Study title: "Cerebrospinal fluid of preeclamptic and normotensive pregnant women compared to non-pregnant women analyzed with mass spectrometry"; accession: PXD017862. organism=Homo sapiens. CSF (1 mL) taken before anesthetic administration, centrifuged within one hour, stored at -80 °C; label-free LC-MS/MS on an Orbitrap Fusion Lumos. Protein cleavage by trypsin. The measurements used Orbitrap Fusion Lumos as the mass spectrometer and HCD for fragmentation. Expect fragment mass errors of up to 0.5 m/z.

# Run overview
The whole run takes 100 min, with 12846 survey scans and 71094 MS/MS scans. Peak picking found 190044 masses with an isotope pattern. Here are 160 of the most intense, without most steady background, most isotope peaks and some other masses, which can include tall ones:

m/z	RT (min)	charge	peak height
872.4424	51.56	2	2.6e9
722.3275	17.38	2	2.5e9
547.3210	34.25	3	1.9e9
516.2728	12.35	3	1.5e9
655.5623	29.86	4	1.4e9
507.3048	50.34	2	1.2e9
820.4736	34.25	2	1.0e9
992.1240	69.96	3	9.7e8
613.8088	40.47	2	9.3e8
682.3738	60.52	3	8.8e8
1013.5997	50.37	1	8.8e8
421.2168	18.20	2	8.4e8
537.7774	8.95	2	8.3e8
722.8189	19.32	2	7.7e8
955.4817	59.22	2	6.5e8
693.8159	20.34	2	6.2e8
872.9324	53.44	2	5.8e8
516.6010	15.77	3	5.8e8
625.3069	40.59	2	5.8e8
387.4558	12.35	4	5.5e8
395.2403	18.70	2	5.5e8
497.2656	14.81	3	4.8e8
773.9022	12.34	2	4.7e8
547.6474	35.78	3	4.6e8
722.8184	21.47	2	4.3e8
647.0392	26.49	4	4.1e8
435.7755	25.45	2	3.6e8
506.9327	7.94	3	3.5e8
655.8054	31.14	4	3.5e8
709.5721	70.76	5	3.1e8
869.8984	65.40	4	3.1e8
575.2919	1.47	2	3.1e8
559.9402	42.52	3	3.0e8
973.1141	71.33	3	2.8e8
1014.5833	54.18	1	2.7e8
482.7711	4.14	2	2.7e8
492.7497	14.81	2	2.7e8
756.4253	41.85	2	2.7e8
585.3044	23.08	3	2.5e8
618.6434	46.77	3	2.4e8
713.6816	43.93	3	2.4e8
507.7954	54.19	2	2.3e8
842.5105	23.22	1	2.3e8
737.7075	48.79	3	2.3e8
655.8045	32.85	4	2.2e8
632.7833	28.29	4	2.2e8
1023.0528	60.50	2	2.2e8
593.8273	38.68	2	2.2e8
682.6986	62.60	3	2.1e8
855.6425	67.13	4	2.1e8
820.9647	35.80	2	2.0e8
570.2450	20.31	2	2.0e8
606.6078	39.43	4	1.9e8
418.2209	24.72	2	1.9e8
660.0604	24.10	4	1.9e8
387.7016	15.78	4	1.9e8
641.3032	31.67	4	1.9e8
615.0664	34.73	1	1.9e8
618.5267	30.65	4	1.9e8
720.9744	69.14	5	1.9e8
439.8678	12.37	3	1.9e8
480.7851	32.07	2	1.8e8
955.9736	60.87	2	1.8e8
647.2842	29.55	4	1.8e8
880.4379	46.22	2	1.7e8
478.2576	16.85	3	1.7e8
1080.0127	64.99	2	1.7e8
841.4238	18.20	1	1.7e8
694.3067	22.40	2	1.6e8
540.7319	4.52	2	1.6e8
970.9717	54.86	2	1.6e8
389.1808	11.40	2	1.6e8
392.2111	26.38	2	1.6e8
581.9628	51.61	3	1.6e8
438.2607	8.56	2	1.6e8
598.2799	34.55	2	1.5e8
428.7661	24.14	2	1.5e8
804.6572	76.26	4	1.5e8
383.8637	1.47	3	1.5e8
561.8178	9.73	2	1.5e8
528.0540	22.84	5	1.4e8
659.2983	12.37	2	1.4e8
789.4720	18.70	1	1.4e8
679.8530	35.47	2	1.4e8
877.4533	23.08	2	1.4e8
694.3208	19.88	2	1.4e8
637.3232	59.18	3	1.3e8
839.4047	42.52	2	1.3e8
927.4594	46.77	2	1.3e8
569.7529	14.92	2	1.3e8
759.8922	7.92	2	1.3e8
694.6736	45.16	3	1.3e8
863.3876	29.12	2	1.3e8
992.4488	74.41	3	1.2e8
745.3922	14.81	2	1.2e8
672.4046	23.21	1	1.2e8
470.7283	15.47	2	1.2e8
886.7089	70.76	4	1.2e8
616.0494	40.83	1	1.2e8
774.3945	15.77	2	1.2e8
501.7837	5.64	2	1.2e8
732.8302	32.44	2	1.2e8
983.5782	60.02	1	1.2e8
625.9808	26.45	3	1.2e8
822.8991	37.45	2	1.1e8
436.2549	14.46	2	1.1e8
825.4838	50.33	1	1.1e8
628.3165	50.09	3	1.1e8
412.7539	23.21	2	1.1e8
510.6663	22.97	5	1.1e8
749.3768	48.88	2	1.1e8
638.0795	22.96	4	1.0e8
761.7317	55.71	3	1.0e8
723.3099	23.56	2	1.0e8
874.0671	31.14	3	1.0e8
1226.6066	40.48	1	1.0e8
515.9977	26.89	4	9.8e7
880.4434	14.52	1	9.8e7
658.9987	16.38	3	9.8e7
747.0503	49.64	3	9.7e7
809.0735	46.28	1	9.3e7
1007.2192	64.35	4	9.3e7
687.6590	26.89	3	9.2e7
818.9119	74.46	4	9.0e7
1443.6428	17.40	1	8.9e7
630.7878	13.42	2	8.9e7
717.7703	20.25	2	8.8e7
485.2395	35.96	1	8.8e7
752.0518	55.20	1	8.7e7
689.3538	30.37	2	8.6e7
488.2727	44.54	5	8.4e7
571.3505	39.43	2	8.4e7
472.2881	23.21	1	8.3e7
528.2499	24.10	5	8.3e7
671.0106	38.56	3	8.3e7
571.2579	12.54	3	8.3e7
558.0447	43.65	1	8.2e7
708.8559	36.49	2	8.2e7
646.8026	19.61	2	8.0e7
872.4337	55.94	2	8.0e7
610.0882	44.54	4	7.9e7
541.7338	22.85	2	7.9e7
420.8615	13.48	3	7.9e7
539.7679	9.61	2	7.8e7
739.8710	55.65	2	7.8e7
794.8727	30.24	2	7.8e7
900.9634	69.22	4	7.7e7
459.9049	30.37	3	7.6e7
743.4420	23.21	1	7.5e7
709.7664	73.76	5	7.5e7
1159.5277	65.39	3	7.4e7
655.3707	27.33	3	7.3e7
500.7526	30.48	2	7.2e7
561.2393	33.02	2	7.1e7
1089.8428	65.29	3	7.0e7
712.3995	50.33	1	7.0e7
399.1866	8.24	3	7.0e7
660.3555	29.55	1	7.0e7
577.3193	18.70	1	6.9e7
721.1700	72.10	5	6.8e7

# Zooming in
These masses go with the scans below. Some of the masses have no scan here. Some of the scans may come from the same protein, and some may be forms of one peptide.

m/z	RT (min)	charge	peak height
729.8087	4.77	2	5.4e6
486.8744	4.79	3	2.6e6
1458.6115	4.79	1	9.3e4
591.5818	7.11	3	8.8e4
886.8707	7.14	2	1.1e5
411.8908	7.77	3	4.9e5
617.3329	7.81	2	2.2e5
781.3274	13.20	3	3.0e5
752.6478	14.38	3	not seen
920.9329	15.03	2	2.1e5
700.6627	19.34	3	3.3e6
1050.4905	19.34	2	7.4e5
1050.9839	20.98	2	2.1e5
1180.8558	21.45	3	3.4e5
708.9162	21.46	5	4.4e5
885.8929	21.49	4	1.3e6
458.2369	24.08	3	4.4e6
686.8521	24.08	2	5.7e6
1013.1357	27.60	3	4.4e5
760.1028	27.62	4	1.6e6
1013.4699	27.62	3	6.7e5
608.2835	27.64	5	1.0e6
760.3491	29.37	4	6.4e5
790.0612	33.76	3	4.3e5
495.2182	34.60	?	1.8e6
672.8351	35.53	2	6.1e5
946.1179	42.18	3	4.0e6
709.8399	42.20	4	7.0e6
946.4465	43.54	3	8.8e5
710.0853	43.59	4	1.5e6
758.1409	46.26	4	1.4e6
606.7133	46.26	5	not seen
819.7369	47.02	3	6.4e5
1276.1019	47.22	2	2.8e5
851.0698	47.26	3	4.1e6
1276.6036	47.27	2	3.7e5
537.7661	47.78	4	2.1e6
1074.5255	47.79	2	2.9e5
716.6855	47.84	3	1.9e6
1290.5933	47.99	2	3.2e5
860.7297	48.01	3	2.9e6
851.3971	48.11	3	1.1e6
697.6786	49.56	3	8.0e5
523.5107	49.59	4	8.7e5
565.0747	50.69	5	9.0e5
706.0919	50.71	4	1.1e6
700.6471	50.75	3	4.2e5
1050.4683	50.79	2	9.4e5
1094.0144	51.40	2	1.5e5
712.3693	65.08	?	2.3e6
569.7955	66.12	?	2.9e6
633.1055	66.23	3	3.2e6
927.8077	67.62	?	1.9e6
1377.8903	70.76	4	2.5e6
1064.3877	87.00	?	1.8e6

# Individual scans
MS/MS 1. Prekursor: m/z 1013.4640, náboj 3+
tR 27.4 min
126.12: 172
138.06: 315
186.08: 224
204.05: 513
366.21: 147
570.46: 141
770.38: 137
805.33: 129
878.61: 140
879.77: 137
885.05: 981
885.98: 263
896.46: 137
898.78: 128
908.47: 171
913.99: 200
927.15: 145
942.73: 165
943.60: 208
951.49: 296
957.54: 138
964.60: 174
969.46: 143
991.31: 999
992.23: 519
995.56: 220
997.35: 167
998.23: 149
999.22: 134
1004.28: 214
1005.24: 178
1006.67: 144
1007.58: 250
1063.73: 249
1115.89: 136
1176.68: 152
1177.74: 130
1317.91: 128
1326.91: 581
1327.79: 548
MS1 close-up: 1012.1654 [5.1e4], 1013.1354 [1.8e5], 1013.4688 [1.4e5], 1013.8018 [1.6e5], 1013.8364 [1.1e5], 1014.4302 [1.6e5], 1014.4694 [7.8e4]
Match: GEAGAPGEEDIQ[Deamidated]GPTKADTEKWAEGGGHSR - leaning; else GEAGAPGEEDIQGPTKADTEKWAEGGGHSR with an M+1 precursor - doubtful
A deamidated peptide is hard to tell from a heavier isotope of the unmodified one.
Source protein: Secretogranin-1 (CHGB, P05060), if the peptide is right
Matched peaks (first sequence):
570.46,y6
770.38,y8
805.33,b17^2
885.05,y25^3
942.73,y18^2
951.49,y28^3
1063.73,y20^2
1176.68,y22-H2O^2
1326.91,y25^2

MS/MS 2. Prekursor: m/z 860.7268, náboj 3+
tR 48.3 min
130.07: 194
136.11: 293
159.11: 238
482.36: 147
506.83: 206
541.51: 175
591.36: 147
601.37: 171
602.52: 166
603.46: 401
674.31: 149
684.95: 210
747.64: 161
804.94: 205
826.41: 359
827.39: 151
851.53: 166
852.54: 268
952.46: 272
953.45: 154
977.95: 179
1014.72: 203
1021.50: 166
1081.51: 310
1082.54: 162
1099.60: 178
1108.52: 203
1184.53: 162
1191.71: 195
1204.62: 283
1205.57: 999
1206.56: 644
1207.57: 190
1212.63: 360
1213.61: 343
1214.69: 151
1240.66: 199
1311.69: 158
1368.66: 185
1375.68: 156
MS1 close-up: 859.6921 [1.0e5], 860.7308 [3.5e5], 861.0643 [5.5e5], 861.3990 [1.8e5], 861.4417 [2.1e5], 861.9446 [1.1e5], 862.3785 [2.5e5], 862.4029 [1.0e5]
Match: ERADEPQWSLYPSDSQ[Deamidated]VSEEVK - fairly confident
Source protein: Secretogranin-1 (CHGB, P05060)
Matched peaks:
130.07,y1-NH3
136.11,Imm-Y
159.11,Imm-W
506.83,b8^2
591.36,y5
601.37,b5
603.46,y11^2
684.95,y12^2
826.41,b7
827.39,b7 13C
1021.50,y9
1081.51,b9-H2O
1099.60,b9
1108.52,y10
1205.57,y11
1206.56,y11 13C
1212.63,b10
1213.61,b10 13C
1368.66,y12
1375.68,b11

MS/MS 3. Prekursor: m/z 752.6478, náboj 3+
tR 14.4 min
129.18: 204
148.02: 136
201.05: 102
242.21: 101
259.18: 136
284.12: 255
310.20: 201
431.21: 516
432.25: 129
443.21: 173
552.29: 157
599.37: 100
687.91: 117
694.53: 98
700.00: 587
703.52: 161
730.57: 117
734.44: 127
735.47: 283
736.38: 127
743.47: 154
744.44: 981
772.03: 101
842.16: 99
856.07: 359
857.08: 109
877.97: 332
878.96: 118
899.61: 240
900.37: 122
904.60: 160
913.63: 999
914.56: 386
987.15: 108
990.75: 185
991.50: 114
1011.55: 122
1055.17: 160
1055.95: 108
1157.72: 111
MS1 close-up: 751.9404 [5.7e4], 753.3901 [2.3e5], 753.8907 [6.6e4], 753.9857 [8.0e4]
Match: DPADASEAHESSSRGEAGAPGEE - fairly confident
Source protein: Secretogranin-1 (CHGB, P05060)
Matched peaks:
148.02,y1
259.18,y2-H2O
284.12,b3
431.21,y4
432.25,y4 13C
599.37,b12^2
877.97,b18^2
904.60,b19-H2O^2
913.63,b19^2
987.15,y20^2
990.75,b21^2
1055.17,b22^2

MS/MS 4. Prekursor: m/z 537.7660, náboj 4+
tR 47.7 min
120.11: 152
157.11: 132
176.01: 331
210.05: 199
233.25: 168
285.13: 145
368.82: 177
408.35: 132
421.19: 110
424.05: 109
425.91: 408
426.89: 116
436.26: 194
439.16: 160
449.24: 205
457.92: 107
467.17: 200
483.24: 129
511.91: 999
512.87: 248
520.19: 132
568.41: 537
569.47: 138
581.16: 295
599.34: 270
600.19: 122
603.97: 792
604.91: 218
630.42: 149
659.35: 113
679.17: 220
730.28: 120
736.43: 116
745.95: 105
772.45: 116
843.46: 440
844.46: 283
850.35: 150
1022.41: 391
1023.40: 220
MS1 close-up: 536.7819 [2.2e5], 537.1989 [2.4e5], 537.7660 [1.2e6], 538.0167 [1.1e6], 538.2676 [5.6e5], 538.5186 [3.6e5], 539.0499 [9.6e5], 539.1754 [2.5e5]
Match: IFFHLNAVALGDGGHYTC[Carbamidomethyl]R - confident
Source protein: Alpha-1B-glycoprotein (A1BG, P04217)
Matched peaks:
120.11,Imm-F
157.11,y1-H2O
233.25,a2
368.82,y5^2
408.35,b3
425.91,y7^2
436.26,y3
483.24,y8^2
511.91,y9^2
568.41,y10^2
599.34,y4
600.19,y4 13C
603.97,y11^2
630.42,a5 or y17^3
679.17,y18^3
736.43,y5
745.95,y14^2
772.45,b6
843.46,b7
844.46,b7 13C
850.35,y7
1022.41,y9
1023.40,y9 13C

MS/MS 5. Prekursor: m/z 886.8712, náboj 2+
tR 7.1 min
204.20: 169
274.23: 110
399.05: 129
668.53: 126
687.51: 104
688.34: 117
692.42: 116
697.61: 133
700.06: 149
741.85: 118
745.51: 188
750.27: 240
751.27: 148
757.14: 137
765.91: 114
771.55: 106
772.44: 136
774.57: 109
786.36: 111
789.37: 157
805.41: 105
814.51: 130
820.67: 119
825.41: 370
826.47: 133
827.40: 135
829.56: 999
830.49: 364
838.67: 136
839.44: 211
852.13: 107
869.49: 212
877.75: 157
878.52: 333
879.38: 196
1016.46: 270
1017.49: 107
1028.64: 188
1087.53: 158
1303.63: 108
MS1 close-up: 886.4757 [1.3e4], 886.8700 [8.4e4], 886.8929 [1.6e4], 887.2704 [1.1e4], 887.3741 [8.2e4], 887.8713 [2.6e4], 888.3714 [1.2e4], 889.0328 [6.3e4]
Match: DPADASEAHESSSRGEAG - fairly confident
Source protein: Secretogranin-1 (CHGB, P05060)
Matched peaks:
399.05,b4
745.51,y15^2
750.27,y8
751.27,y8 13C
757.14,b8
829.56,y17^2
877.75,precursor-H2O^2
1016.46,y10
1017.49,y10 13C
1087.53,y11
1303.63,y13

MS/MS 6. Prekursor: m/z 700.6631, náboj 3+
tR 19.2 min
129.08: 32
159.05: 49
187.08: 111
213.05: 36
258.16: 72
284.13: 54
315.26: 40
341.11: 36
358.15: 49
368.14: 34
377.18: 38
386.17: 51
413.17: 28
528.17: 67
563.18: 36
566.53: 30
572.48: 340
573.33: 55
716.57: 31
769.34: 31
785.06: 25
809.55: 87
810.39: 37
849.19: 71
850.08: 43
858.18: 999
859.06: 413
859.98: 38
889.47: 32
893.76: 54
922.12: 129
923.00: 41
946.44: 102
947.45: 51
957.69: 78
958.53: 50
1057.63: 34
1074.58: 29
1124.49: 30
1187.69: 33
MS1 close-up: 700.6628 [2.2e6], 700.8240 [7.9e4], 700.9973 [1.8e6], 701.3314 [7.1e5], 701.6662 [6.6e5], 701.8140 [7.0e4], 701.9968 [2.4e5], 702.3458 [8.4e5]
Match: GEAGAPGEEDIQGPTKADTEK - confident
Source protein: Secretogranin-1 (CHGB, P05060)
Matched peaks:
129.08,y1-H2O
159.05,a2
187.08,b2
315.26,b4
358.15,a5
368.14,b5-H2O
377.18,y3
386.17,b5
563.18,y5
572.48,y16^3
716.57,y13^2
769.34,b16^2
809.55,y15^2
858.18,y16^2
889.47,y8
922.12,y18^2
946.44,y9
947.45,y9 13C
957.69,y19^2
1074.58,y10
1187.69,y11

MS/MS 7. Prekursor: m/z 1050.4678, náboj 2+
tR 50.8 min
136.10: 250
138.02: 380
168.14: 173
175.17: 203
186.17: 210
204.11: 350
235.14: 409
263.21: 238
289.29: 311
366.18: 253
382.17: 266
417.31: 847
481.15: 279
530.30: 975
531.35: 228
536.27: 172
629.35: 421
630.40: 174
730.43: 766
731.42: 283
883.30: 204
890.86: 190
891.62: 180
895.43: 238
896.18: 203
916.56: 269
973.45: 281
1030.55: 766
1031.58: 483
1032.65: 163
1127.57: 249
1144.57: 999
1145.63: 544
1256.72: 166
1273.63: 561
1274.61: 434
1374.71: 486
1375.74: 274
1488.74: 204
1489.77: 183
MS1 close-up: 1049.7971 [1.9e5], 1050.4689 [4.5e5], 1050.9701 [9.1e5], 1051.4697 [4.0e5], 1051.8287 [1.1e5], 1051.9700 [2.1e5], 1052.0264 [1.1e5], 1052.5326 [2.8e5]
Match: VYCDMNTENGGWTVIQNR - confident
Source protein: Fibrinogen beta chain (FGB, P02675)
Matched peaks:
136.10,Imm-Y
175.17,y1
235.14,a2
263.21,b2
289.29,y2
366.18,b3
417.31,y3
481.15,b4
530.30,y4
531.35,y4 13C
629.35,y5
630.40,y5 13C
730.43,y6
731.42,y6 13C
916.56,y7
973.45,y8
1030.55,y9
1031.58,y9 13C
1127.57,y10-NH3 or b10
1144.57,y10
1145.63,y10 13C
1273.63,y11
1274.61,y11 13C
1374.71,y12
1375.74,y12 13C
1488.74,y13
1489.77,y13 13C

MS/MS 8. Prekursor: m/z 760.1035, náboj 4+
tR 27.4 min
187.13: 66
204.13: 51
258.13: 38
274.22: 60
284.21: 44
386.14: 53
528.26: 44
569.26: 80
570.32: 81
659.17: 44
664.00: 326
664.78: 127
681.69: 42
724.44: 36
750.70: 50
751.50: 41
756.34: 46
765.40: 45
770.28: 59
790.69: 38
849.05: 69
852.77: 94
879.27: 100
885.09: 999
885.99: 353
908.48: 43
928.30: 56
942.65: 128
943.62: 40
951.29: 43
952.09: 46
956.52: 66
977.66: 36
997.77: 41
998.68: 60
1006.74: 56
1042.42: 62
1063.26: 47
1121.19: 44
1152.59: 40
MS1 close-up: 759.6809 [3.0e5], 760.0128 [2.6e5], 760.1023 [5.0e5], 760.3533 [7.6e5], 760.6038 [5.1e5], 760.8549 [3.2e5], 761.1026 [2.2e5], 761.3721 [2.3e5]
Compared with scan 6, the neutral mass is about 937.42 Da heavier. Recurring here: that scan's b2 and b5. Moved by the same mass, divided by the ion's charge: that scan's y16^3 to 885.09 (y25^3 here).
Match: GEAGAPGEEDIQGPTKADTEKWAEGGGHSR - fairly confident
Source protein: Secretogranin-1 (CHGB, P05060)
Matched peaks:
187.13,b2
258.13,b3
386.14,b5
570.32,y6
852.77,y24^3
885.09,y25^3
942.65,y18^2
956.52,y9
977.66,b20^2
1006.74,y19^2
1063.26,y20^2

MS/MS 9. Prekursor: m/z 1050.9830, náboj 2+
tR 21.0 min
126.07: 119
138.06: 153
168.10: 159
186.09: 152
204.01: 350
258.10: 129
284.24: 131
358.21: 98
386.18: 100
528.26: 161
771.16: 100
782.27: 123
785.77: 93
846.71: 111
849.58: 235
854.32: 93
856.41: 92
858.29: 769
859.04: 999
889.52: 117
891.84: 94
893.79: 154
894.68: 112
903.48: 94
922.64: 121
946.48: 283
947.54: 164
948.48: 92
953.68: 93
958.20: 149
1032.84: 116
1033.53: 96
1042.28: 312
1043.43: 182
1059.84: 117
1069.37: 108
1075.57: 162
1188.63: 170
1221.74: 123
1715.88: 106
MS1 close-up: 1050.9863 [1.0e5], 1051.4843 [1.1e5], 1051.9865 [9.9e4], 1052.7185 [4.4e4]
Against scan 6, this peptide measures about 0.98 Da heavier. Recurring here: scan 6's b5, y8, y9 and y16^2.
Match: GEAGAPGEEDIQ[Deamidated]GPTKADTEK - fairly confident
Source protein: Secretogranin-1 (CHGB, P05060)
Matched peaks:
258.10,b3
358.21,a5
386.18,b5
849.58,y16-H2O^2
858.29,y16^2
889.52,y8
893.79,y17^2
922.64,y18^2
946.48,y9
947.54,y9 13C
958.20,y19^2
1042.28,precursor-H2O^2
1075.57,y10
1188.63,y11
1715.88,y16

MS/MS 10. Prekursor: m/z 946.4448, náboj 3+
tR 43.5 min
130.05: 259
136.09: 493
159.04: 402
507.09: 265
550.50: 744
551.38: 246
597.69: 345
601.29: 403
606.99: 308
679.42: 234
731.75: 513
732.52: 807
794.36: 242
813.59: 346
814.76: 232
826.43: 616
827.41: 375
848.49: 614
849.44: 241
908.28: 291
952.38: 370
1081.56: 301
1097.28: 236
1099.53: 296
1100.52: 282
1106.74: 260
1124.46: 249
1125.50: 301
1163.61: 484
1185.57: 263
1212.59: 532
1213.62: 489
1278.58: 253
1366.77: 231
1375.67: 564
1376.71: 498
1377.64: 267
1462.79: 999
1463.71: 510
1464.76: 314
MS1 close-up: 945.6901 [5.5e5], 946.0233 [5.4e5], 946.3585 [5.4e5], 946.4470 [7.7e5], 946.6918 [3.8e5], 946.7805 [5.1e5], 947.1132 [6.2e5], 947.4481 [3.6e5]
Compared with scan 2, this peptide measures about 257.15 Da heavier. Recurring here: scan 2's b5, b7, b8^2, b9, b10 and b11. Shifted by that mass, divided by the ion's charge: that scan's y5 to 848.49 (y7 here), y9 to 1278.58 (y11 here), y11 to 1462.79 (y13 here), y11^2 to 731.75 (y13^2 here), y12^2 to 813.59 (y14^2 here).
Match: ERADEPQWSLYPSDSQ[Deamidated]VSEEVKTR - leaning; else ERADEPQWSLYPSDSQVSEEVKTR[Deamidated] - doubtful
These differ only in where the modification sits.
Source protein: Secretogranin-1 (CHGB, P05060), if the peptide is right
Matched peaks (first sequence):
136.09,Imm-Y
159.04,Imm-W
507.09,b8^2
550.50,b9^2
601.29,b5
606.99,b10^2
679.42,b11-H2O^2
731.75,y13^2
813.59,y14^2
826.43,b7
827.41,b7 13C
848.49,y7
849.44,y7 13C
1099.53,b9
1163.61,y10
1212.59,b10
1213.62,b10 13C
1278.58,y11
1375.67,b11
1376.71,b11 13C
1462.79,y13
1463.71,y13 13C

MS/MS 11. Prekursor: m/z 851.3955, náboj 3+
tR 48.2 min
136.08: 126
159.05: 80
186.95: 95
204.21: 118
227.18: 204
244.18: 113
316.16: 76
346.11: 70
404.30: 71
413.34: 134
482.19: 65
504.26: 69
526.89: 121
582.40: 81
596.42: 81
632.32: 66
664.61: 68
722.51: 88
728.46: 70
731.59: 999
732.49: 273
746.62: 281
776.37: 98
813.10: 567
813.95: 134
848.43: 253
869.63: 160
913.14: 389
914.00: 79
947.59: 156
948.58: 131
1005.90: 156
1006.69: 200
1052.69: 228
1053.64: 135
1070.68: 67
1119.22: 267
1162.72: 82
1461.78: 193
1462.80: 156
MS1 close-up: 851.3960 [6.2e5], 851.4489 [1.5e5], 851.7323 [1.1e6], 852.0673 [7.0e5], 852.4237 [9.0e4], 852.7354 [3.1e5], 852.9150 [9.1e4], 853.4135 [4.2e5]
Match: ADEPQ[Deamidated]WSLYPSDSQVSEEVKTR - fairly confident; else ADEPQWSLYPSDSQ[Deamidated]VSEEVKTR - doubtful
These differ only in where the modification sits.
Source protein: Secretogranin-1 (CHGB, P05060)
Matched peaks (first sequence):
136.08,Imm-Y
159.05,Imm-W
186.95,b2
316.16,b3
404.30,y3
413.34,b4
632.32,y5
722.51,y13-H2O^2
728.46,b6
731.59,y13^2
746.62,y19^3
813.10,y14^2
848.43,y7
869.63,y15^2
913.14,y16^2
947.59,y8
1005.90,y17^2
1070.68,y18^2
1119.22,y19^2
1162.72,y10
1461.78,y13
1462.80,y13 13C

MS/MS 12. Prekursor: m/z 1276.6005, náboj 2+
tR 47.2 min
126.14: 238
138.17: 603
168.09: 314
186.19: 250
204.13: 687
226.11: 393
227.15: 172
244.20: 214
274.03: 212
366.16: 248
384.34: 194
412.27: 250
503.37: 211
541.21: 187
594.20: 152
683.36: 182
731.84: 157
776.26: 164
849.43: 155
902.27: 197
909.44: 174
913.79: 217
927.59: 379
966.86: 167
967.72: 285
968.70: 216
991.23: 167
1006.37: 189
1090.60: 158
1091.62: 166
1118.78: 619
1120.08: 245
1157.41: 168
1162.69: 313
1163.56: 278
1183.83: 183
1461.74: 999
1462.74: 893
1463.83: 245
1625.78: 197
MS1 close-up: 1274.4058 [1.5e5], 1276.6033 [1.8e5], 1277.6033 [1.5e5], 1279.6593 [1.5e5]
Same neutral mass as scan 11, in a different charge state. A modification may sit on another residue here, which would move the fragments between the two sites. Recurring here: scan 11's y13^2, y17^2 and y19^2.
Match: ADEPQWSLYPSDSQ[Deamidated]VSEEVKTR - leaning; else ADEPQWSLYPSDSQVSEEVKTR with an M+1 precursor - doubtful
A deamidated peptide is hard to tell from a heavier isotope of the unmodified one.
Source protein: Secretogranin-1 (CHGB, P05060)
Matched peaks (first sequence):
503.37,y4
541.21,b5
683.36,y12^2
731.84,y13^2
909.44,b8-H2O
913.79,y16^2
927.59,b8
1006.37,y17^2
1090.60,b9
1118.78,y19^2
1183.83,y20^2
1462.74,y13
1463.83,y13 13C
1625.78,y14

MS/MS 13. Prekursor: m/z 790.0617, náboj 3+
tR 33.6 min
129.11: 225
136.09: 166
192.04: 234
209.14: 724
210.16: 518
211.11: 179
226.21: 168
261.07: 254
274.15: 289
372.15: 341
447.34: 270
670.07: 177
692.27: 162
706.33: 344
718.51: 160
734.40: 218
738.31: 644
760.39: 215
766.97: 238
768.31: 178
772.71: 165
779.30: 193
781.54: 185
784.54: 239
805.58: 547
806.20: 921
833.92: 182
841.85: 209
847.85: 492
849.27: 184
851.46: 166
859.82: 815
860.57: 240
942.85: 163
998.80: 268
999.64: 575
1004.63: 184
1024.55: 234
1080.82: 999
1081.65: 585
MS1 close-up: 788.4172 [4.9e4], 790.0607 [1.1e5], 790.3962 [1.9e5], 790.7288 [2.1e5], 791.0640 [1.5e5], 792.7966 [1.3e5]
Match: AHYGGFTVQNEANKYQISVNK - fairly confident
Source protein: Fibrinogen beta chain (FGB, P02675)
Matched peaks:
129.11,y1-H2O
136.09,Imm-Y
209.14,b2
261.07,y2
372.15,b3
447.34,y4
706.33,a7
734.40,b7
768.31,y13^2
851.46,y7
1080.82,y19^2

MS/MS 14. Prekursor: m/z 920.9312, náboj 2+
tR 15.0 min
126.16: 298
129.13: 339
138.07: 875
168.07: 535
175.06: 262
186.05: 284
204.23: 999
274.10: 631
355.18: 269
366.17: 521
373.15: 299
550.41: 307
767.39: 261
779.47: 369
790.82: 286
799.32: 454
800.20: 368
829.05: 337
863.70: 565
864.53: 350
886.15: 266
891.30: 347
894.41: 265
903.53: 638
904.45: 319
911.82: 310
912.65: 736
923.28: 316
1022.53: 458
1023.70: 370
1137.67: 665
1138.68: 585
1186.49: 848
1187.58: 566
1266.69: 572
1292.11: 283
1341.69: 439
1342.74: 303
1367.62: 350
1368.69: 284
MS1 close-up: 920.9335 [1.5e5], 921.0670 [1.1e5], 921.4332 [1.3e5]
Match: DKETTENEN[Deamidated]TKFEVR - fairly confident; else DKETTEN[Deamidated]ENTKFEVR - doubtful
These differ only in where the modification sits.
Source protein: Secretogranin-1 (CHGB, P05060)
Matched peaks (first sequence):
175.06,y1
274.10,y2
355.18,b3-H2O
373.15,b3
550.41,y4
779.47,y6
790.82,y13-H2O^2 or y13-NH3^2
799.32,y13^2
863.70,y14^2
894.41,y7
911.82,precursor-H2O^2
1137.67,y9
1138.68,y9 13C
1266.69,y10
1367.62,y11
1368.69,y11 13C

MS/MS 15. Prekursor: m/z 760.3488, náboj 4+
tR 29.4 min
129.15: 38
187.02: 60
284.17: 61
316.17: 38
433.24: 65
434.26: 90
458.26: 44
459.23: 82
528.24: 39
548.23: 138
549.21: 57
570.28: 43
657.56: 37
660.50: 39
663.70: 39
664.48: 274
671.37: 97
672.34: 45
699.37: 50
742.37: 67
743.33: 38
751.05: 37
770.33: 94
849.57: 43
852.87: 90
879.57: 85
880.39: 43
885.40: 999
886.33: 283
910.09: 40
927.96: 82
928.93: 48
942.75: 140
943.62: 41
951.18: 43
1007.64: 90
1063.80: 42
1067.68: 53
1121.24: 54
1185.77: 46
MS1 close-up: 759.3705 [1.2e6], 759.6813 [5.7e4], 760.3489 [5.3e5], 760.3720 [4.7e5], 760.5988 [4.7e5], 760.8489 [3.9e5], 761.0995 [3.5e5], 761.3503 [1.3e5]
Relative to scan 8, this peptide measures about 0.98 Da heavier. The peaks in common include scan 8's b2, y6, y18^2, y24^3 and y25^3.
Match: GEAGAPGEEDIQ[Deamidated]GPTKADTEKWAEGGGHSR - leaning
Source protein: Secretogranin-1 (CHGB, P05060), if the peptide is right
Matched peaks:
187.02,b2
570.28,y6
699.37,y7
770.33,y8
852.87,y24^3
885.40,y25^3
927.96,y27^3
942.75,y18^2
1063.80,y20^2
1121.24,y21^2
1185.77,y22^2

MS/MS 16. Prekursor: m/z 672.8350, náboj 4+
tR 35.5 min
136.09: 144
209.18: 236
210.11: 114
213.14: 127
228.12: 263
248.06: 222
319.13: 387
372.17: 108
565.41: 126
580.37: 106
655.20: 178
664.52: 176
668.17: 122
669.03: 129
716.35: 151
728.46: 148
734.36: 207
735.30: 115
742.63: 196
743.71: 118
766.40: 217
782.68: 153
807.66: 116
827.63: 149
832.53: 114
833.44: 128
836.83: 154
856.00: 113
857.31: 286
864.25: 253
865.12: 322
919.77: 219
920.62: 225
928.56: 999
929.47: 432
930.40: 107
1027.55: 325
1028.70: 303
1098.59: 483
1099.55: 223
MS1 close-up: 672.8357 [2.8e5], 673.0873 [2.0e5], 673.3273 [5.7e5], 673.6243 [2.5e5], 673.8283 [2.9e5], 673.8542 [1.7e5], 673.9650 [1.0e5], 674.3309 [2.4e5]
Match: AHYGGFTVQNEAN[Deamidated]KYQISVNKYR - doubtful; else AHYGGFTVQNEANKYQ[Deamidated]ISVNKYR - doubtful; else AHYGGFTVQ[Deamidated]NEANKYQISVNKYR - doubtful; else AHYGGFTVQN[Deamidated]EANKYQISVNKYR - doubtful
These differ only in where the modification sits.
Source protein: Fibrinogen beta chain (FGB, P02675)
Matched peaks (first sequence):
136.09,Imm-Y
209.18,b2
372.17,b3
580.37,y4
716.35,b7-H2O
734.36,b7
735.30,b7 13C
766.40,y6
807.66,y13^2
827.63,y21^3
832.53,b15-H2O^2
833.44,b8
928.56,y15^2

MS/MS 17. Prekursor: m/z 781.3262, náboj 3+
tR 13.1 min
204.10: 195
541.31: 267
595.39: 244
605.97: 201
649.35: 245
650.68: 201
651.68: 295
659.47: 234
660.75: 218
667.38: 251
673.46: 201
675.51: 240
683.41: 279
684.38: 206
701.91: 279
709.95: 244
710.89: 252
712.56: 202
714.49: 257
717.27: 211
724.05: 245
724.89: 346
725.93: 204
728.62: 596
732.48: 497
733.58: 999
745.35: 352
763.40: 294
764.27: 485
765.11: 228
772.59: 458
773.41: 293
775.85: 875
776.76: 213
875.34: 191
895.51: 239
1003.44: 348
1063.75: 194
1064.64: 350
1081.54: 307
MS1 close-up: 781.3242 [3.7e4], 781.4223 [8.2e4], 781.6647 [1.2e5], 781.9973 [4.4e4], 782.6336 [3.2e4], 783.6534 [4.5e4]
Match: SQREDEEEEEGENYQ[Deamidated]KGER - tentative; else SQREDEEEEEGEN[Deamidated]YQKGER - doubtful
These differ only in where the modification sits.
Source protein: Secretogranin-1 (CHGB, P05060), if the peptide is right
Matched peaks (first sequence):
541.31,y9^2
605.97,y10^2
709.95,y17^3
745.35,b6
763.40,y6-H2O
772.59,b13-H2O^2
895.51,y7
1003.44,b8
1081.54,y9

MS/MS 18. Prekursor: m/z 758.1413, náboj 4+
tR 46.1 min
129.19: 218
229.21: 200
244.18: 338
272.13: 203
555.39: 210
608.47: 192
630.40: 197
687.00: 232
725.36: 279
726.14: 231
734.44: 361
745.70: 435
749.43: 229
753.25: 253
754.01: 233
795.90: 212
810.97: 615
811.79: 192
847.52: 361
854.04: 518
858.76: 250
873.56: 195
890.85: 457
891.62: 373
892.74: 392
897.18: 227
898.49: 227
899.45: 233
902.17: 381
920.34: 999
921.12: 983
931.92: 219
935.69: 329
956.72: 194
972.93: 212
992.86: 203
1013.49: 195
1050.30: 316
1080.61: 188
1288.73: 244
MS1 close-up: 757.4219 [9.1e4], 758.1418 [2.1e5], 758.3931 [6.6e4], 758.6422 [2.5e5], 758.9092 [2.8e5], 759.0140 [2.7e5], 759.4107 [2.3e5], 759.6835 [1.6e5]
Match: N[Deamidated]GVAQEPVHLDSPAIKHQFLLTGDTQGR - leaning
Source protein: Alpha-1B-glycoprotein (A1BG, P04217), if the peptide is right
Matched peaks:
244.18,a3
272.13,b3
687.00,y12^2
734.44,y7
745.70,y20^3
810.97,y22^3
847.52,y8
854.04,y23^3
920.34,y25^3
992.86,y18^2

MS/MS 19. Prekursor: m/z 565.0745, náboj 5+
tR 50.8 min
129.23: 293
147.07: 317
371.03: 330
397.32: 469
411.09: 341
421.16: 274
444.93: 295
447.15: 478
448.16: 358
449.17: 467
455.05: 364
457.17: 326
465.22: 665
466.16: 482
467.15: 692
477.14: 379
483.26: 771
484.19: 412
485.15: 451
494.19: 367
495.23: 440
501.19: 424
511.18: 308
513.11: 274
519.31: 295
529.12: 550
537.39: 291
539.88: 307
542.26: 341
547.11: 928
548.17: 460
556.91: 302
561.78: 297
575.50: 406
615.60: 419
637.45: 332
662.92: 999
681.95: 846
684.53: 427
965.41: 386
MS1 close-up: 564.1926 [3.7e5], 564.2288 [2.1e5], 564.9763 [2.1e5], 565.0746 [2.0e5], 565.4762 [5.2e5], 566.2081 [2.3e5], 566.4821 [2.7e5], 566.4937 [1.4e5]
Match: SSTSPDRIFFHLNAVALGDGGHYTCR - leaning
Source protein: Alpha-1B-glycoprotein (A1BG, P04217), if the peptide is right
Matched peaks:
147.07,a2
519.31,b14-H2O^3
542.26,y4
561.78,precursor-H2O^5
965.41,y9

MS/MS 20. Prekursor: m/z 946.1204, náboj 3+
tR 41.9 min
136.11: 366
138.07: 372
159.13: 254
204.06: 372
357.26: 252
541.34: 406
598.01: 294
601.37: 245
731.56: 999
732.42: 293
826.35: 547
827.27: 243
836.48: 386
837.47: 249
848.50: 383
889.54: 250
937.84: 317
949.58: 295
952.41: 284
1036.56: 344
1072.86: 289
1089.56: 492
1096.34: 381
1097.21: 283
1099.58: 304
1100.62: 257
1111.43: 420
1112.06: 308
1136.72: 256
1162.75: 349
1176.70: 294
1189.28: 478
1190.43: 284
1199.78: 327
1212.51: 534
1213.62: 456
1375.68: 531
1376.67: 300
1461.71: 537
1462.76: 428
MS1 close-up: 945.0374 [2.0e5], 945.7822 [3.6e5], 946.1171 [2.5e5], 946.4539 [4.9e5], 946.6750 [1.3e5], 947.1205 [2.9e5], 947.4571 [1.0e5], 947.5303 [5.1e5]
Relative to scan 2, this peptide measures about 256.18 Da heavier. Recurring here: scan 2's b5, b7, b9, b10 and b11. Shifted by that mass, divided by the ion's charge: scan 2's y11 to 1461.71 (y13 here), y11^2 to 731.56 (y13^2 here).
Match: ERADEPQWSLYPSDSQVSEEVKTR - fairly confident
Source protein: Secretogranin-1 (CHGB, P05060)
Matched peaks:
136.11,Imm-Y
159.13,Imm-W
357.26,b3
598.01,b10-H2O^2
601.37,b5
731.56,y13^2
826.35,b7
827.27,b7 13C
848.50,y7
1099.58,b9
1100.62,b9 13C
1162.75,y10
1212.51,b10
1213.62,b10 13C
1375.68,b11
1376.67,b11 13C
1461.71,y13
1462.76,y13 13C

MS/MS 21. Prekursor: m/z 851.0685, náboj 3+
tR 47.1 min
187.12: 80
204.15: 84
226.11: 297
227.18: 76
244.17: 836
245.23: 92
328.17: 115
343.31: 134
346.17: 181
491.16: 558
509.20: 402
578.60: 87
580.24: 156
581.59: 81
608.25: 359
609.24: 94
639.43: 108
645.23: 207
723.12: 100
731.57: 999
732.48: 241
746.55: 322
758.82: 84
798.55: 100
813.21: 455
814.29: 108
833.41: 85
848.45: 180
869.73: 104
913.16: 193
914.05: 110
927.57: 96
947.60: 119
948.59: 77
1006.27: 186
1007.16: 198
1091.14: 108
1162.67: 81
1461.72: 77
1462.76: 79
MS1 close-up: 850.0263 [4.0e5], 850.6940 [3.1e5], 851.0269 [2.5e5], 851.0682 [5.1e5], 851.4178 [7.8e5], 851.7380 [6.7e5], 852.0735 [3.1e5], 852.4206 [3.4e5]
Compared with scan 11, the neutral mass is about 0.98 Da lighter. Recurring here: that scan's y8, y10, y13, y13^2, y14^2, y15^2, y16^2 and y17^2.
Match: ADEPQWSLYPSDSQVSEEVKTR - fairly confident
Source protein: Secretogranin-1 (CHGB, P05060)
Matched peaks:
187.12,b2
580.24,y15^3
639.43,y11^2
731.57,y13^2
813.21,y14^2
848.45,y7
869.73,y15^2
913.16,y16^2
927.57,b8
947.60,y8
948.59,y8 13C
1006.27,y17^2
1162.67,y10
1461.72,y13
1462.76,y13 13C

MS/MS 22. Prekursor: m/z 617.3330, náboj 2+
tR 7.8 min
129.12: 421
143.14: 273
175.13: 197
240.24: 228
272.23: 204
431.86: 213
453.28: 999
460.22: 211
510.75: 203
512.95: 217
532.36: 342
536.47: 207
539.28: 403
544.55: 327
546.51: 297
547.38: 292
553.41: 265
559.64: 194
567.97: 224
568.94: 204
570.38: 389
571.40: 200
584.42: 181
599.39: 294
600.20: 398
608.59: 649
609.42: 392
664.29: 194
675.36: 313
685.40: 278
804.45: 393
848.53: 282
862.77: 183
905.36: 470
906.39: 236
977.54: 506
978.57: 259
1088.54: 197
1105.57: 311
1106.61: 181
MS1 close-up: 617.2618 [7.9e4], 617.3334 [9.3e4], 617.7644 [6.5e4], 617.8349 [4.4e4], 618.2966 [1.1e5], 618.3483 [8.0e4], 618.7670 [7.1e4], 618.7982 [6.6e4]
Match: KQEYN[Deamidated]GKIPR - confident
Source protein: Semaphorin-7A (SEMA7A, O75326)
Matched peaks:
175.13,y1
240.24,b2-NH3
272.23,y2
553.41,y9^2 or y5-NH3
570.38,y5
608.59,precursor-H2O^2
664.29,b5
685.40,y6
848.53,y7
977.54,y8
978.57,y8 13C
1088.54,y9-NH3
1105.57,y9
1106.61,y9 13C

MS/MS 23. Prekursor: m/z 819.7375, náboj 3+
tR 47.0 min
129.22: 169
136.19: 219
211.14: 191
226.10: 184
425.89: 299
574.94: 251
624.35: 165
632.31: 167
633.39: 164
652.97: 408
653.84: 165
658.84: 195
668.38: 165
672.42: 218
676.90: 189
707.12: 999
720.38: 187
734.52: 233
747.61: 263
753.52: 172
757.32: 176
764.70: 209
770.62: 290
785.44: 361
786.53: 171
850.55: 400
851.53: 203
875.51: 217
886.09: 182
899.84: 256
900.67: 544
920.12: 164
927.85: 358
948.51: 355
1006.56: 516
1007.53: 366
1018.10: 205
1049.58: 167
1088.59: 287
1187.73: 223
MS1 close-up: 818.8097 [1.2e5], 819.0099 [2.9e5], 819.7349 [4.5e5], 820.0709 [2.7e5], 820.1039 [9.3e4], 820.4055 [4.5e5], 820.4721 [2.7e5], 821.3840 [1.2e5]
Match: IRGESELYTSDTVMQNPQ[Deamidated]FIK - tentative; else IRGESELYTSDTVMQN[Deamidated]PQFIK - doubtful; else IRGESELYTSDTVMQ[Deamidated]NPQFIK - doubtful
These differ only in where the modification sits.
Source protein: Semaphorin-7A (SEMA7A, O75326)
Matched peaks (first sequence):
129.22,y1-H2O
136.19,Imm-Y
633.39,y5
672.42,b6
676.90,b12^2
785.44,b7
786.53,b7 13C
875.51,y7
948.51,b8
1006.56,y8
1007.53,y8 13C
1049.58,b9
1088.59,y9-NH3

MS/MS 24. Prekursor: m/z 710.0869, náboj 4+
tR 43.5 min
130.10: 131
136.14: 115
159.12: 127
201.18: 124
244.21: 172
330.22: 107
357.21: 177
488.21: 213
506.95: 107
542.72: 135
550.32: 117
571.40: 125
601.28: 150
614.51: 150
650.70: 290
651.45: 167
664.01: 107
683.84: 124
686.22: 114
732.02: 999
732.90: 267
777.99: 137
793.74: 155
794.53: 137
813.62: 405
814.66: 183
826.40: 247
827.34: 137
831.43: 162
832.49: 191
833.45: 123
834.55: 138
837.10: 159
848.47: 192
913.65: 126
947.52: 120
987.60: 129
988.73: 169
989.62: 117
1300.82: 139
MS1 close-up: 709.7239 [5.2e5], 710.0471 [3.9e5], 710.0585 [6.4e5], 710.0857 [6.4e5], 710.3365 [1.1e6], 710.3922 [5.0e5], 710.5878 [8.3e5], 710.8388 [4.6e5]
Relative to scan 20, the neutral mass is about 0.98 Da heavier. The peaks in common include that scan's b3, b5, b7, y7 and y13^2.
Match: ERADEPQWSLYPSDSQ[Deamidated]VSEEVKTR - leaning
Source protein: Secretogranin-1 (CHGB, P05060), if the peptide is right
Matched peaks:
136.14,Imm-Y
159.12,Imm-W
357.21,b3
506.95,b8^2
542.72,y14^3
550.32,b9^2
601.28,b5
732.02,y13^2
813.62,y14^2
826.40,b7
827.34,b7 13C
831.43,y7-NH3
848.47,y7
913.65,y16^2
947.52,y8

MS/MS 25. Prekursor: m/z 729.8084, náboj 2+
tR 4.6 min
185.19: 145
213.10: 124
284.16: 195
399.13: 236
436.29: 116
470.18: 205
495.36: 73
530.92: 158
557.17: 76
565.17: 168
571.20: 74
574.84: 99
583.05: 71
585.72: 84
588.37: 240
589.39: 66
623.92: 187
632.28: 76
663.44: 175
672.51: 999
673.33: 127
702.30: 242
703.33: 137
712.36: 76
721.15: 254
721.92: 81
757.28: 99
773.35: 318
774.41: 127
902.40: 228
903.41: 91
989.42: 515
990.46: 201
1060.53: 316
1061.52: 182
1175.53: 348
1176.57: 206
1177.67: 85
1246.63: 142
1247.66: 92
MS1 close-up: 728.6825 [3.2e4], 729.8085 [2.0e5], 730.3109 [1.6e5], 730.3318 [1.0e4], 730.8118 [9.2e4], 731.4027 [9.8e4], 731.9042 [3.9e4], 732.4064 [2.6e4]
Against scan 5, the neutral mass is about 314.13 Da lighter. The peaks in common include scan 5's b4 and b8. Shifted by that mass, divided by the ion's charge: scan 5's y8 to 436.29 (y4 here), y10 to 702.30 (y6 here), y11 to 773.35 (y7 here), y13 to 989.42 (y9 here), y15^2 to 588.37 (y11^2 here).
Match: DPADASEAHESSSR - confident
Source protein: Secretogranin-1 (CHGB, P05060)
Matched peaks:
185.19,a2
213.10,b2
284.16,b3
399.13,b4
436.29,y4
470.18,b5
495.36,y9^2
530.92,y10^2
557.17,b6
565.17,y5
588.37,y11^2
623.92,y12^2
663.44,y13-H2O^2
672.51,y13^2
702.30,y6
703.33,y6 13C
721.15,precursor-H2O^2
757.28,b8
773.35,y7
774.41,y7 13C
902.40,y8
903.41,y8 13C
989.42,y9
990.46,y9 13C
1060.53,y10
1061.52,y10 13C
1175.53,y11
1176.57,y11 13C
1246.63,y12
1247.66,y12 13C

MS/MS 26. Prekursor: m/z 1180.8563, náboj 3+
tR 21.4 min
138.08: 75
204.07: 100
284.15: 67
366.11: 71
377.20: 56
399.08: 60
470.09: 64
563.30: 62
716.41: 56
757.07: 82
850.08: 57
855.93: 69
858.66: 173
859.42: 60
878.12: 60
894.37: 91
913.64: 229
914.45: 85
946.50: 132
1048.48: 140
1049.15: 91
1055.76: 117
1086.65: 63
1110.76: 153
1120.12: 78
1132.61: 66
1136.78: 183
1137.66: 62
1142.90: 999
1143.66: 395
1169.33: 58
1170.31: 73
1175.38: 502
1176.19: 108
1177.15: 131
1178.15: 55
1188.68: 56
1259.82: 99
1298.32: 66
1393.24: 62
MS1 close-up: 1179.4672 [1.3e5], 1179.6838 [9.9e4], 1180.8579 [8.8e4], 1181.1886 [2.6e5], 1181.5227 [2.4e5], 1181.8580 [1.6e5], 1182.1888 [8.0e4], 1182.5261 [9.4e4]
Compared with scan 9, this peptide measures about 1439.60 Da heavier. The peaks in common include that scan's y9, y11 and y16^2.
Match: DPADASEAHESSSRGEAGAPGEEDIQ[Deamidated]GPTKADTEK - leaning; else DPADASEAHESSSRGEAGAPGEEDIQGPTKADTEK with an M+1 precursor - doubtful
A deamidated peptide is hard to tell from a heavier isotope of the unmodified one.
Source protein: Secretogranin-1 (CHGB, P05060)
Matched peaks (first sequence):
284.15,b3
377.20,y3
399.08,b4
470.09,b5
563.30,y5
858.66,y16^2
878.12,b18^2
894.37,b9
913.64,b19^2 or y18-H2O^2
946.50,y9
1048.48,y31^3
1055.76,b32^3
1086.65,y32^3
1142.90,y34^3
1177.15,b24^2
1188.68,y11
1259.82,y25^2
1298.32,b26^2

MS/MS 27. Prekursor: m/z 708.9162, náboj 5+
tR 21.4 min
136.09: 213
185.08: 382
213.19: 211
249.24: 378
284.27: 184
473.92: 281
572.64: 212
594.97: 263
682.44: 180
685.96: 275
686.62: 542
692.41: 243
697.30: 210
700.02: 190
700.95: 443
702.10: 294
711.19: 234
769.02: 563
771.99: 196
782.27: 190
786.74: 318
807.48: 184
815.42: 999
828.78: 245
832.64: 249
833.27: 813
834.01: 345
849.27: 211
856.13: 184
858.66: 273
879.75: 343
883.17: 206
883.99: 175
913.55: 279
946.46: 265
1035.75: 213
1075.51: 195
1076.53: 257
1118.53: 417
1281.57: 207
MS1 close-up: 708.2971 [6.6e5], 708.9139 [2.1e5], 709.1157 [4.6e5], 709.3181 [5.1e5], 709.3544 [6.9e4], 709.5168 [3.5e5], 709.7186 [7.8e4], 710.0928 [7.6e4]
Compared with scan 9, the neutral mass is about 1439.59 Da heavier. Recurring here: scan 9's y9, y10 and y16^2.
Match: DPADASEAHESSSRGEAGAPGEEDIQ[Deamidated]GPTKADTEK - fairly confident
Source protein: Secretogranin-1 (CHGB, P05060)
Matched peaks:
185.08,a2
213.19,b2
284.27,b3
473.92,y9^2
594.97,y11^2
700.95,y21^3
782.27,y23^3
849.27,b17^2
858.66,y16^2
883.17,y26^3
913.55,b19^2 or y18-H2O^2
946.46,y9
1075.51,y10

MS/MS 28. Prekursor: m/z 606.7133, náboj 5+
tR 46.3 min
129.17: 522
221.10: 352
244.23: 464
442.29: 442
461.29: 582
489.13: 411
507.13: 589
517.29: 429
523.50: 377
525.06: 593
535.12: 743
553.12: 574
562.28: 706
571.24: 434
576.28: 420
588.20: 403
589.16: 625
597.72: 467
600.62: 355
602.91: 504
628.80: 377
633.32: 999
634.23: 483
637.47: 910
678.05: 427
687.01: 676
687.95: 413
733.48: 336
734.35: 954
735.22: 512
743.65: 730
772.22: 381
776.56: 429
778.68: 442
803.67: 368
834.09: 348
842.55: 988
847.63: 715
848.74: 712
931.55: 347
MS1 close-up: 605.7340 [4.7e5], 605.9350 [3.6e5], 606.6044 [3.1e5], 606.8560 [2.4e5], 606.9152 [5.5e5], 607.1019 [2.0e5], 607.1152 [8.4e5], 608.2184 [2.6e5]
Match: N[Deamidated]GVAQEPVHLDSPAIKHQFLLTGDTQGR - leaning; else NGVAQ[Deamidated]EPVHLDSPAIKHQFLLTGDTQGR - doubtful
These differ only in where the modification sits.
Source protein: Alpha-1B-glycoprotein (A1BG, P04217), if the peptide is right
Matched peaks (first sequence):
244.23,a3
461.29,y4
576.28,y5
633.32,y6
634.23,y6 13C
734.35,y7
735.22,y7 13C
778.68,y21^3
847.63,y8

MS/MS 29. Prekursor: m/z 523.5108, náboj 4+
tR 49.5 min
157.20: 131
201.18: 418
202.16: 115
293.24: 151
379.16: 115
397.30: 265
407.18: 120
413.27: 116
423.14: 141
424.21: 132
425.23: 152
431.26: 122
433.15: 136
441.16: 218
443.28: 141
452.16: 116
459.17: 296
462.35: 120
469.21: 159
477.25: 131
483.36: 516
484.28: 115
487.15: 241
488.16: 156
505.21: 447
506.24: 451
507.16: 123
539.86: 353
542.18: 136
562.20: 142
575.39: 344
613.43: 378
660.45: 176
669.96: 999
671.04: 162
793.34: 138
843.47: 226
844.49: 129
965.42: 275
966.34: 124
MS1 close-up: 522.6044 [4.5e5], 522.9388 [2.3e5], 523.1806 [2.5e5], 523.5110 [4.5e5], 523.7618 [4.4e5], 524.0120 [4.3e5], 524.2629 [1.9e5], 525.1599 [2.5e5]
Compared with scan 4, the neutral mass is about 57.02 Da lighter. Shared peaks include that scan's b7. Moved by the same mass, divided by the ion's charge: scan 4's y3 to 379.16, y4 to 542.18, y7 to 793.34, y7^2 to 397.30, y9 to 965.42.
Match: IFFHLNAVALGDGGHYTCR - confident
Source protein: Alpha-1B-glycoprotein (A1BG, P04217)
Matched peaks:
157.20,y1-H2O
379.16,y3
397.30,y7^2
483.36,y9^2
539.86,y10^2
542.18,y4
562.20,y16^3
575.39,y11^2
660.45,y13^2
793.34,y7
843.47,b7
844.49,b7 13C
965.42,y9
966.34,y9 13C

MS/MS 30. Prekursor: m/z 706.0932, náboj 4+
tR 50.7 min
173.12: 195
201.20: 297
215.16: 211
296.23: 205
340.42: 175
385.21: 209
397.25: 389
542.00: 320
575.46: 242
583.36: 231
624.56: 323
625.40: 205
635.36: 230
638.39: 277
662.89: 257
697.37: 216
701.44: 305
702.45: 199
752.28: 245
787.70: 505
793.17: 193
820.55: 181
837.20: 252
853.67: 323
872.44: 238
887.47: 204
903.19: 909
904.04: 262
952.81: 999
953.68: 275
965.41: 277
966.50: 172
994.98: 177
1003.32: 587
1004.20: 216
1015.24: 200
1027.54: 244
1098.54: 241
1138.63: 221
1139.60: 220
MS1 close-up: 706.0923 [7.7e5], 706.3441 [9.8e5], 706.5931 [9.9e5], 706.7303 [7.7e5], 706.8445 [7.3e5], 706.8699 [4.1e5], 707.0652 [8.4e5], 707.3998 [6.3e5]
Compared with scan 29, the neutral mass is about 730.33 Da heavier. Recurring here: that scan's y4, y7, y7^2 and y9.
Match: SSTSPDRIFFHLNAVALGDGGHYTCR - confident
Source protein: Alpha-1B-glycoprotein (A1BG, P04217)
Matched peaks:
340.42,y5^2
397.25,y7^2
542.00,y4
575.46,y11^2 or b6
638.39,b11^2
752.28,b13^2
787.70,b14^2
793.17,y7
820.55,y22^3
837.20,b15^2
872.44,b16^2
965.41,y9
966.50,y9 13C
1015.24,b19^2
1138.63,b10

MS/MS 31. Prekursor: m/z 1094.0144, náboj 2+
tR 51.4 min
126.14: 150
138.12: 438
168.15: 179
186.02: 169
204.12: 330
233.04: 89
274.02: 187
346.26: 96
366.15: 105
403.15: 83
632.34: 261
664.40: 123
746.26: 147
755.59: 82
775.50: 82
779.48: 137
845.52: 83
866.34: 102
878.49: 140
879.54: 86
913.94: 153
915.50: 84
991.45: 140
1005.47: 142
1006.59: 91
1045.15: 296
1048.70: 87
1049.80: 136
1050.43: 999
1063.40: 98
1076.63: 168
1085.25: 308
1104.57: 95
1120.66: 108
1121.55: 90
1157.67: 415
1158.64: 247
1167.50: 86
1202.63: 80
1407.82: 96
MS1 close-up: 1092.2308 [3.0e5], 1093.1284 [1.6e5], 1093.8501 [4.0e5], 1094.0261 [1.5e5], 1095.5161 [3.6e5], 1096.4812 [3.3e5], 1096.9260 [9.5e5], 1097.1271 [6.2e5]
Match: GESELYTSDTVMQNPQFIK - fairly confident
Source protein: Semaphorin-7A (SEMA7A, O75326)
Matched peaks:
274.02,b3
403.15,b4
632.34,y5
746.26,y6
1005.47,y8
1006.59,y8 13C
1085.25,precursor-H2O^2
1104.57,y9
1407.82,y12

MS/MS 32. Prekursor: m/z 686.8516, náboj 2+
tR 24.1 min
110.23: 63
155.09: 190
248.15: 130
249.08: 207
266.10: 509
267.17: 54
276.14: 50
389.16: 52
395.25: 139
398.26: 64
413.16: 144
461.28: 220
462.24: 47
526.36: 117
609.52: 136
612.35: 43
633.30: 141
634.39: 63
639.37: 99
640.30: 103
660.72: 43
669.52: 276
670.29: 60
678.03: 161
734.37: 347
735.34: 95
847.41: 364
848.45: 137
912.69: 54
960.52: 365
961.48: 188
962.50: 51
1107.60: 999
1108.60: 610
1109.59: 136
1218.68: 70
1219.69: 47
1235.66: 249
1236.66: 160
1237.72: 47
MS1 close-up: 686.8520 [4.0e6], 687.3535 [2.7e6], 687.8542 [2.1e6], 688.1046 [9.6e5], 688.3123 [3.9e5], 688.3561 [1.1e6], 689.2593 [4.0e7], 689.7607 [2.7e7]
Match: HQFLLTGDTQGR - confident
Source protein: Alpha-1B-glycoprotein (A1BG, P04217)
Matched peaks:
248.15,b2-H2O
249.08,b2-NH3
266.10,b2
395.25,b3-H2O
413.16,b3
461.28,y4
462.24,y4 13C
526.36,b4
609.52,y11-H2O^2
633.30,y6
634.39,y6 13C
639.37,b5
678.03,precursor-H2O^2
734.37,y7
735.34,y7 13C
847.41,y8
848.45,y8 13C
960.52,y9
961.48,y9 13C
1107.60,y10
1108.60,y10 13C
1218.68,y11-NH3
1219.69,y11-NH3 13C
1235.66,y11
1236.66,y11 13C

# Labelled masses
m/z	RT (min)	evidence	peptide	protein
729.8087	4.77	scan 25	DPADASEAHESSSR	CHGB
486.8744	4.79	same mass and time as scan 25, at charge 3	DPADASEAHESSSR	CHGB
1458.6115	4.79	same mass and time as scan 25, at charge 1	DPADASEAHESSSR	CHGB
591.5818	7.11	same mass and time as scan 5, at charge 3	DPADASEAHESSSRGEAG	CHGB
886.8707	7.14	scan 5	DPADASEAHESSSRGEAG	CHGB
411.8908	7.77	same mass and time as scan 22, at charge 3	KQEYN[Deamidated]GKIPR	SEMA7A
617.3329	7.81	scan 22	KQEYN[Deamidated]GKIPR	SEMA7A
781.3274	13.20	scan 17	SQREDEEEEEGENYQ[Deamidated]KGER (only a guess)	CHGB, if the peptide is right
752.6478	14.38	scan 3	DPADASEAHESSSRGEAGAPGEE	CHGB
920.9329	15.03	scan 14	DKETTENEN[Deamidated]TKFEVR (site uncertain)	CHGB
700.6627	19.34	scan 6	GEAGAPGEEDIQGPTKADTEK	CHGB
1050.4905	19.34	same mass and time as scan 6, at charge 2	GEAGAPGEEDIQGPTKADTEK	CHGB
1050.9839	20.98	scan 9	GEAGAPGEEDIQ[Deamidated]GPTKADTEK	CHGB
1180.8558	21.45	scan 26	DPADASEAHESSSRGEAGAPGEEDIQ[Deamidated]GPTKADTEK (uncertain)	CHGB
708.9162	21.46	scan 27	DPADASEAHESSSRGEAGAPGEEDIQ[Deamidated]GPTKADTEK	CHGB
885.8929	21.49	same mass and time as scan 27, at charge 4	DPADASEAHESSSRGEAGAPGEEDIQ[Deamidated]GPTKADTEK	CHGB
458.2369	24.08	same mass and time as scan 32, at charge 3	HQFLLTGDTQGR	A1BG
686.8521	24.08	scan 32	HQFLLTGDTQGR	A1BG
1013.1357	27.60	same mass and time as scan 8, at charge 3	GEAGAPGEEDIQGPTKADTEKWAEGGGHSR	CHGB
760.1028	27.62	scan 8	GEAGAPGEEDIQGPTKADTEKWAEGGGHSR	CHGB
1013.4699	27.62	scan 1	GEAGAPGEEDIQ[Deamidated]GPTKADTEKWAEGGGHSR (uncertain)	CHGB, if the peptide is right
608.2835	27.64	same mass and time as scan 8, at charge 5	GEAGAPGEEDIQGPTKADTEKWAEGGGHSR	CHGB
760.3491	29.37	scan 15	GEAGAPGEEDIQ[Deamidated]GPTKADTEKWAEGGGHSR (uncertain)	CHGB, if the peptide is right
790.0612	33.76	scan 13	AHYGGFTVQNEANKYQISVNK	FGB
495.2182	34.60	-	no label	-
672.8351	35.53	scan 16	AHYGGFTVQNEAN[Deamidated]KYQISVNKYR (site uncertain)	FGB
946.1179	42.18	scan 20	ERADEPQWSLYPSDSQVSEEVKTR	CHGB
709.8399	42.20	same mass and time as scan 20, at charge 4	ERADEPQWSLYPSDSQVSEEVKTR	CHGB
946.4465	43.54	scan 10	ERADEPQWSLYPSDSQ[Deamidated]VSEEVKTR (uncertain)	CHGB, if the peptide is right
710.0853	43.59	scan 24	ERADEPQWSLYPSDSQ[Deamidated]VSEEVKTR (uncertain)	CHGB, if the peptide is right
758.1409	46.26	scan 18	N[Deamidated]GVAQEPVHLDSPAIKHQFLLTGDTQGR (uncertain)	A1BG, if the peptide is right
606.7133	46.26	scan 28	N[Deamidated]GVAQEPVHLDSPAIKHQFLLTGDTQGR (uncertain)	A1BG, if the peptide is right
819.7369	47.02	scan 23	IRGESELYTSDTVMQNPQ[Deamidated]FIK (site uncertain)	SEMA7A
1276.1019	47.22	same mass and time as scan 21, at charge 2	ADEPQWSLYPSDSQVSEEVKTR	CHGB
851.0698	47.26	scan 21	ADEPQWSLYPSDSQVSEEVKTR	CHGB
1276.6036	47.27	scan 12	ADEPQWSLYPSDSQ[Deamidated]VSEEVKTR (uncertain)	CHGB
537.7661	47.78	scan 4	IFFHLNAVALGDGGHYTC[Carbamidomethyl]R	A1BG
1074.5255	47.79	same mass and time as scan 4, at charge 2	IFFHLNAVALGDGGHYTC[Carbamidomethyl]R	A1BG
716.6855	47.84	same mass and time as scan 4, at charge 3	IFFHLNAVALGDGGHYTC[Carbamidomethyl]R	A1BG
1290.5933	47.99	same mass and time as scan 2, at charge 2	ERADEPQWSLYPSDSQ[Deamidated]VSEEVK	CHGB
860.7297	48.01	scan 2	ERADEPQWSLYPSDSQ[Deamidated]VSEEVK	CHGB
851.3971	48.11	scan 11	ADEPQ[Deamidated]WSLYPSDSQVSEEVKTR (site uncertain)	CHGB
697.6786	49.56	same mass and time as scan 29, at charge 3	IFFHLNAVALGDGGHYTCR	A1BG
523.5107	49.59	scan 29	IFFHLNAVALGDGGHYTCR	A1BG
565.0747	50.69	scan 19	SSTSPDRIFFHLNAVALGDGGHYTCR (uncertain)	A1BG, if the peptide is right
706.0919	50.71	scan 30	SSTSPDRIFFHLNAVALGDGGHYTCR	A1BG
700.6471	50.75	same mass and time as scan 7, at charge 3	VYCDMNTENGGWTVIQNR	FGB
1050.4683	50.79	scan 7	VYCDMNTENGGWTVIQNR	FGB
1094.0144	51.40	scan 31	GESELYTSDTVMQNPQFIK	SEMA7A
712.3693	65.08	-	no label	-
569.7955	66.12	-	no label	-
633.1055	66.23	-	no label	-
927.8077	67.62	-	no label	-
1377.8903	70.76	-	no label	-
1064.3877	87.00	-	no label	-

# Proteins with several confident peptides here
- Scans 2, 3, 5, 6, 8, 9, 11, 12, 14, 20, 21, 25, 26 and 27: 10 peptides of Secretogranin-1 (CHGB, P05060). These scans cover residues 70-84 and 88-155 of its 677 residues. Scans 1, 10, 15, 17 and 24 may belong here too.
- Scans 4, 29, 30 and 32: 3 peptides of Alpha-1B-glycoprotein (A1BG, P04217). These scans cover residues 79-90 and 255-280 of its 495 residues. Scans 18, 19 and 28 may belong here too.
- Scans 7, 13 and 16: 3 peptides of Fibrinogen beta chain (FGB, P02675). These scans cover residues 268-285 and 354-376 of its 491 residues.
- Scans 22, 23 and 31: 3 peptides of Semaphorin-7A (SEMA7A, O75326). These scans cover residues 193-202 and 206-226 of its 666 residues.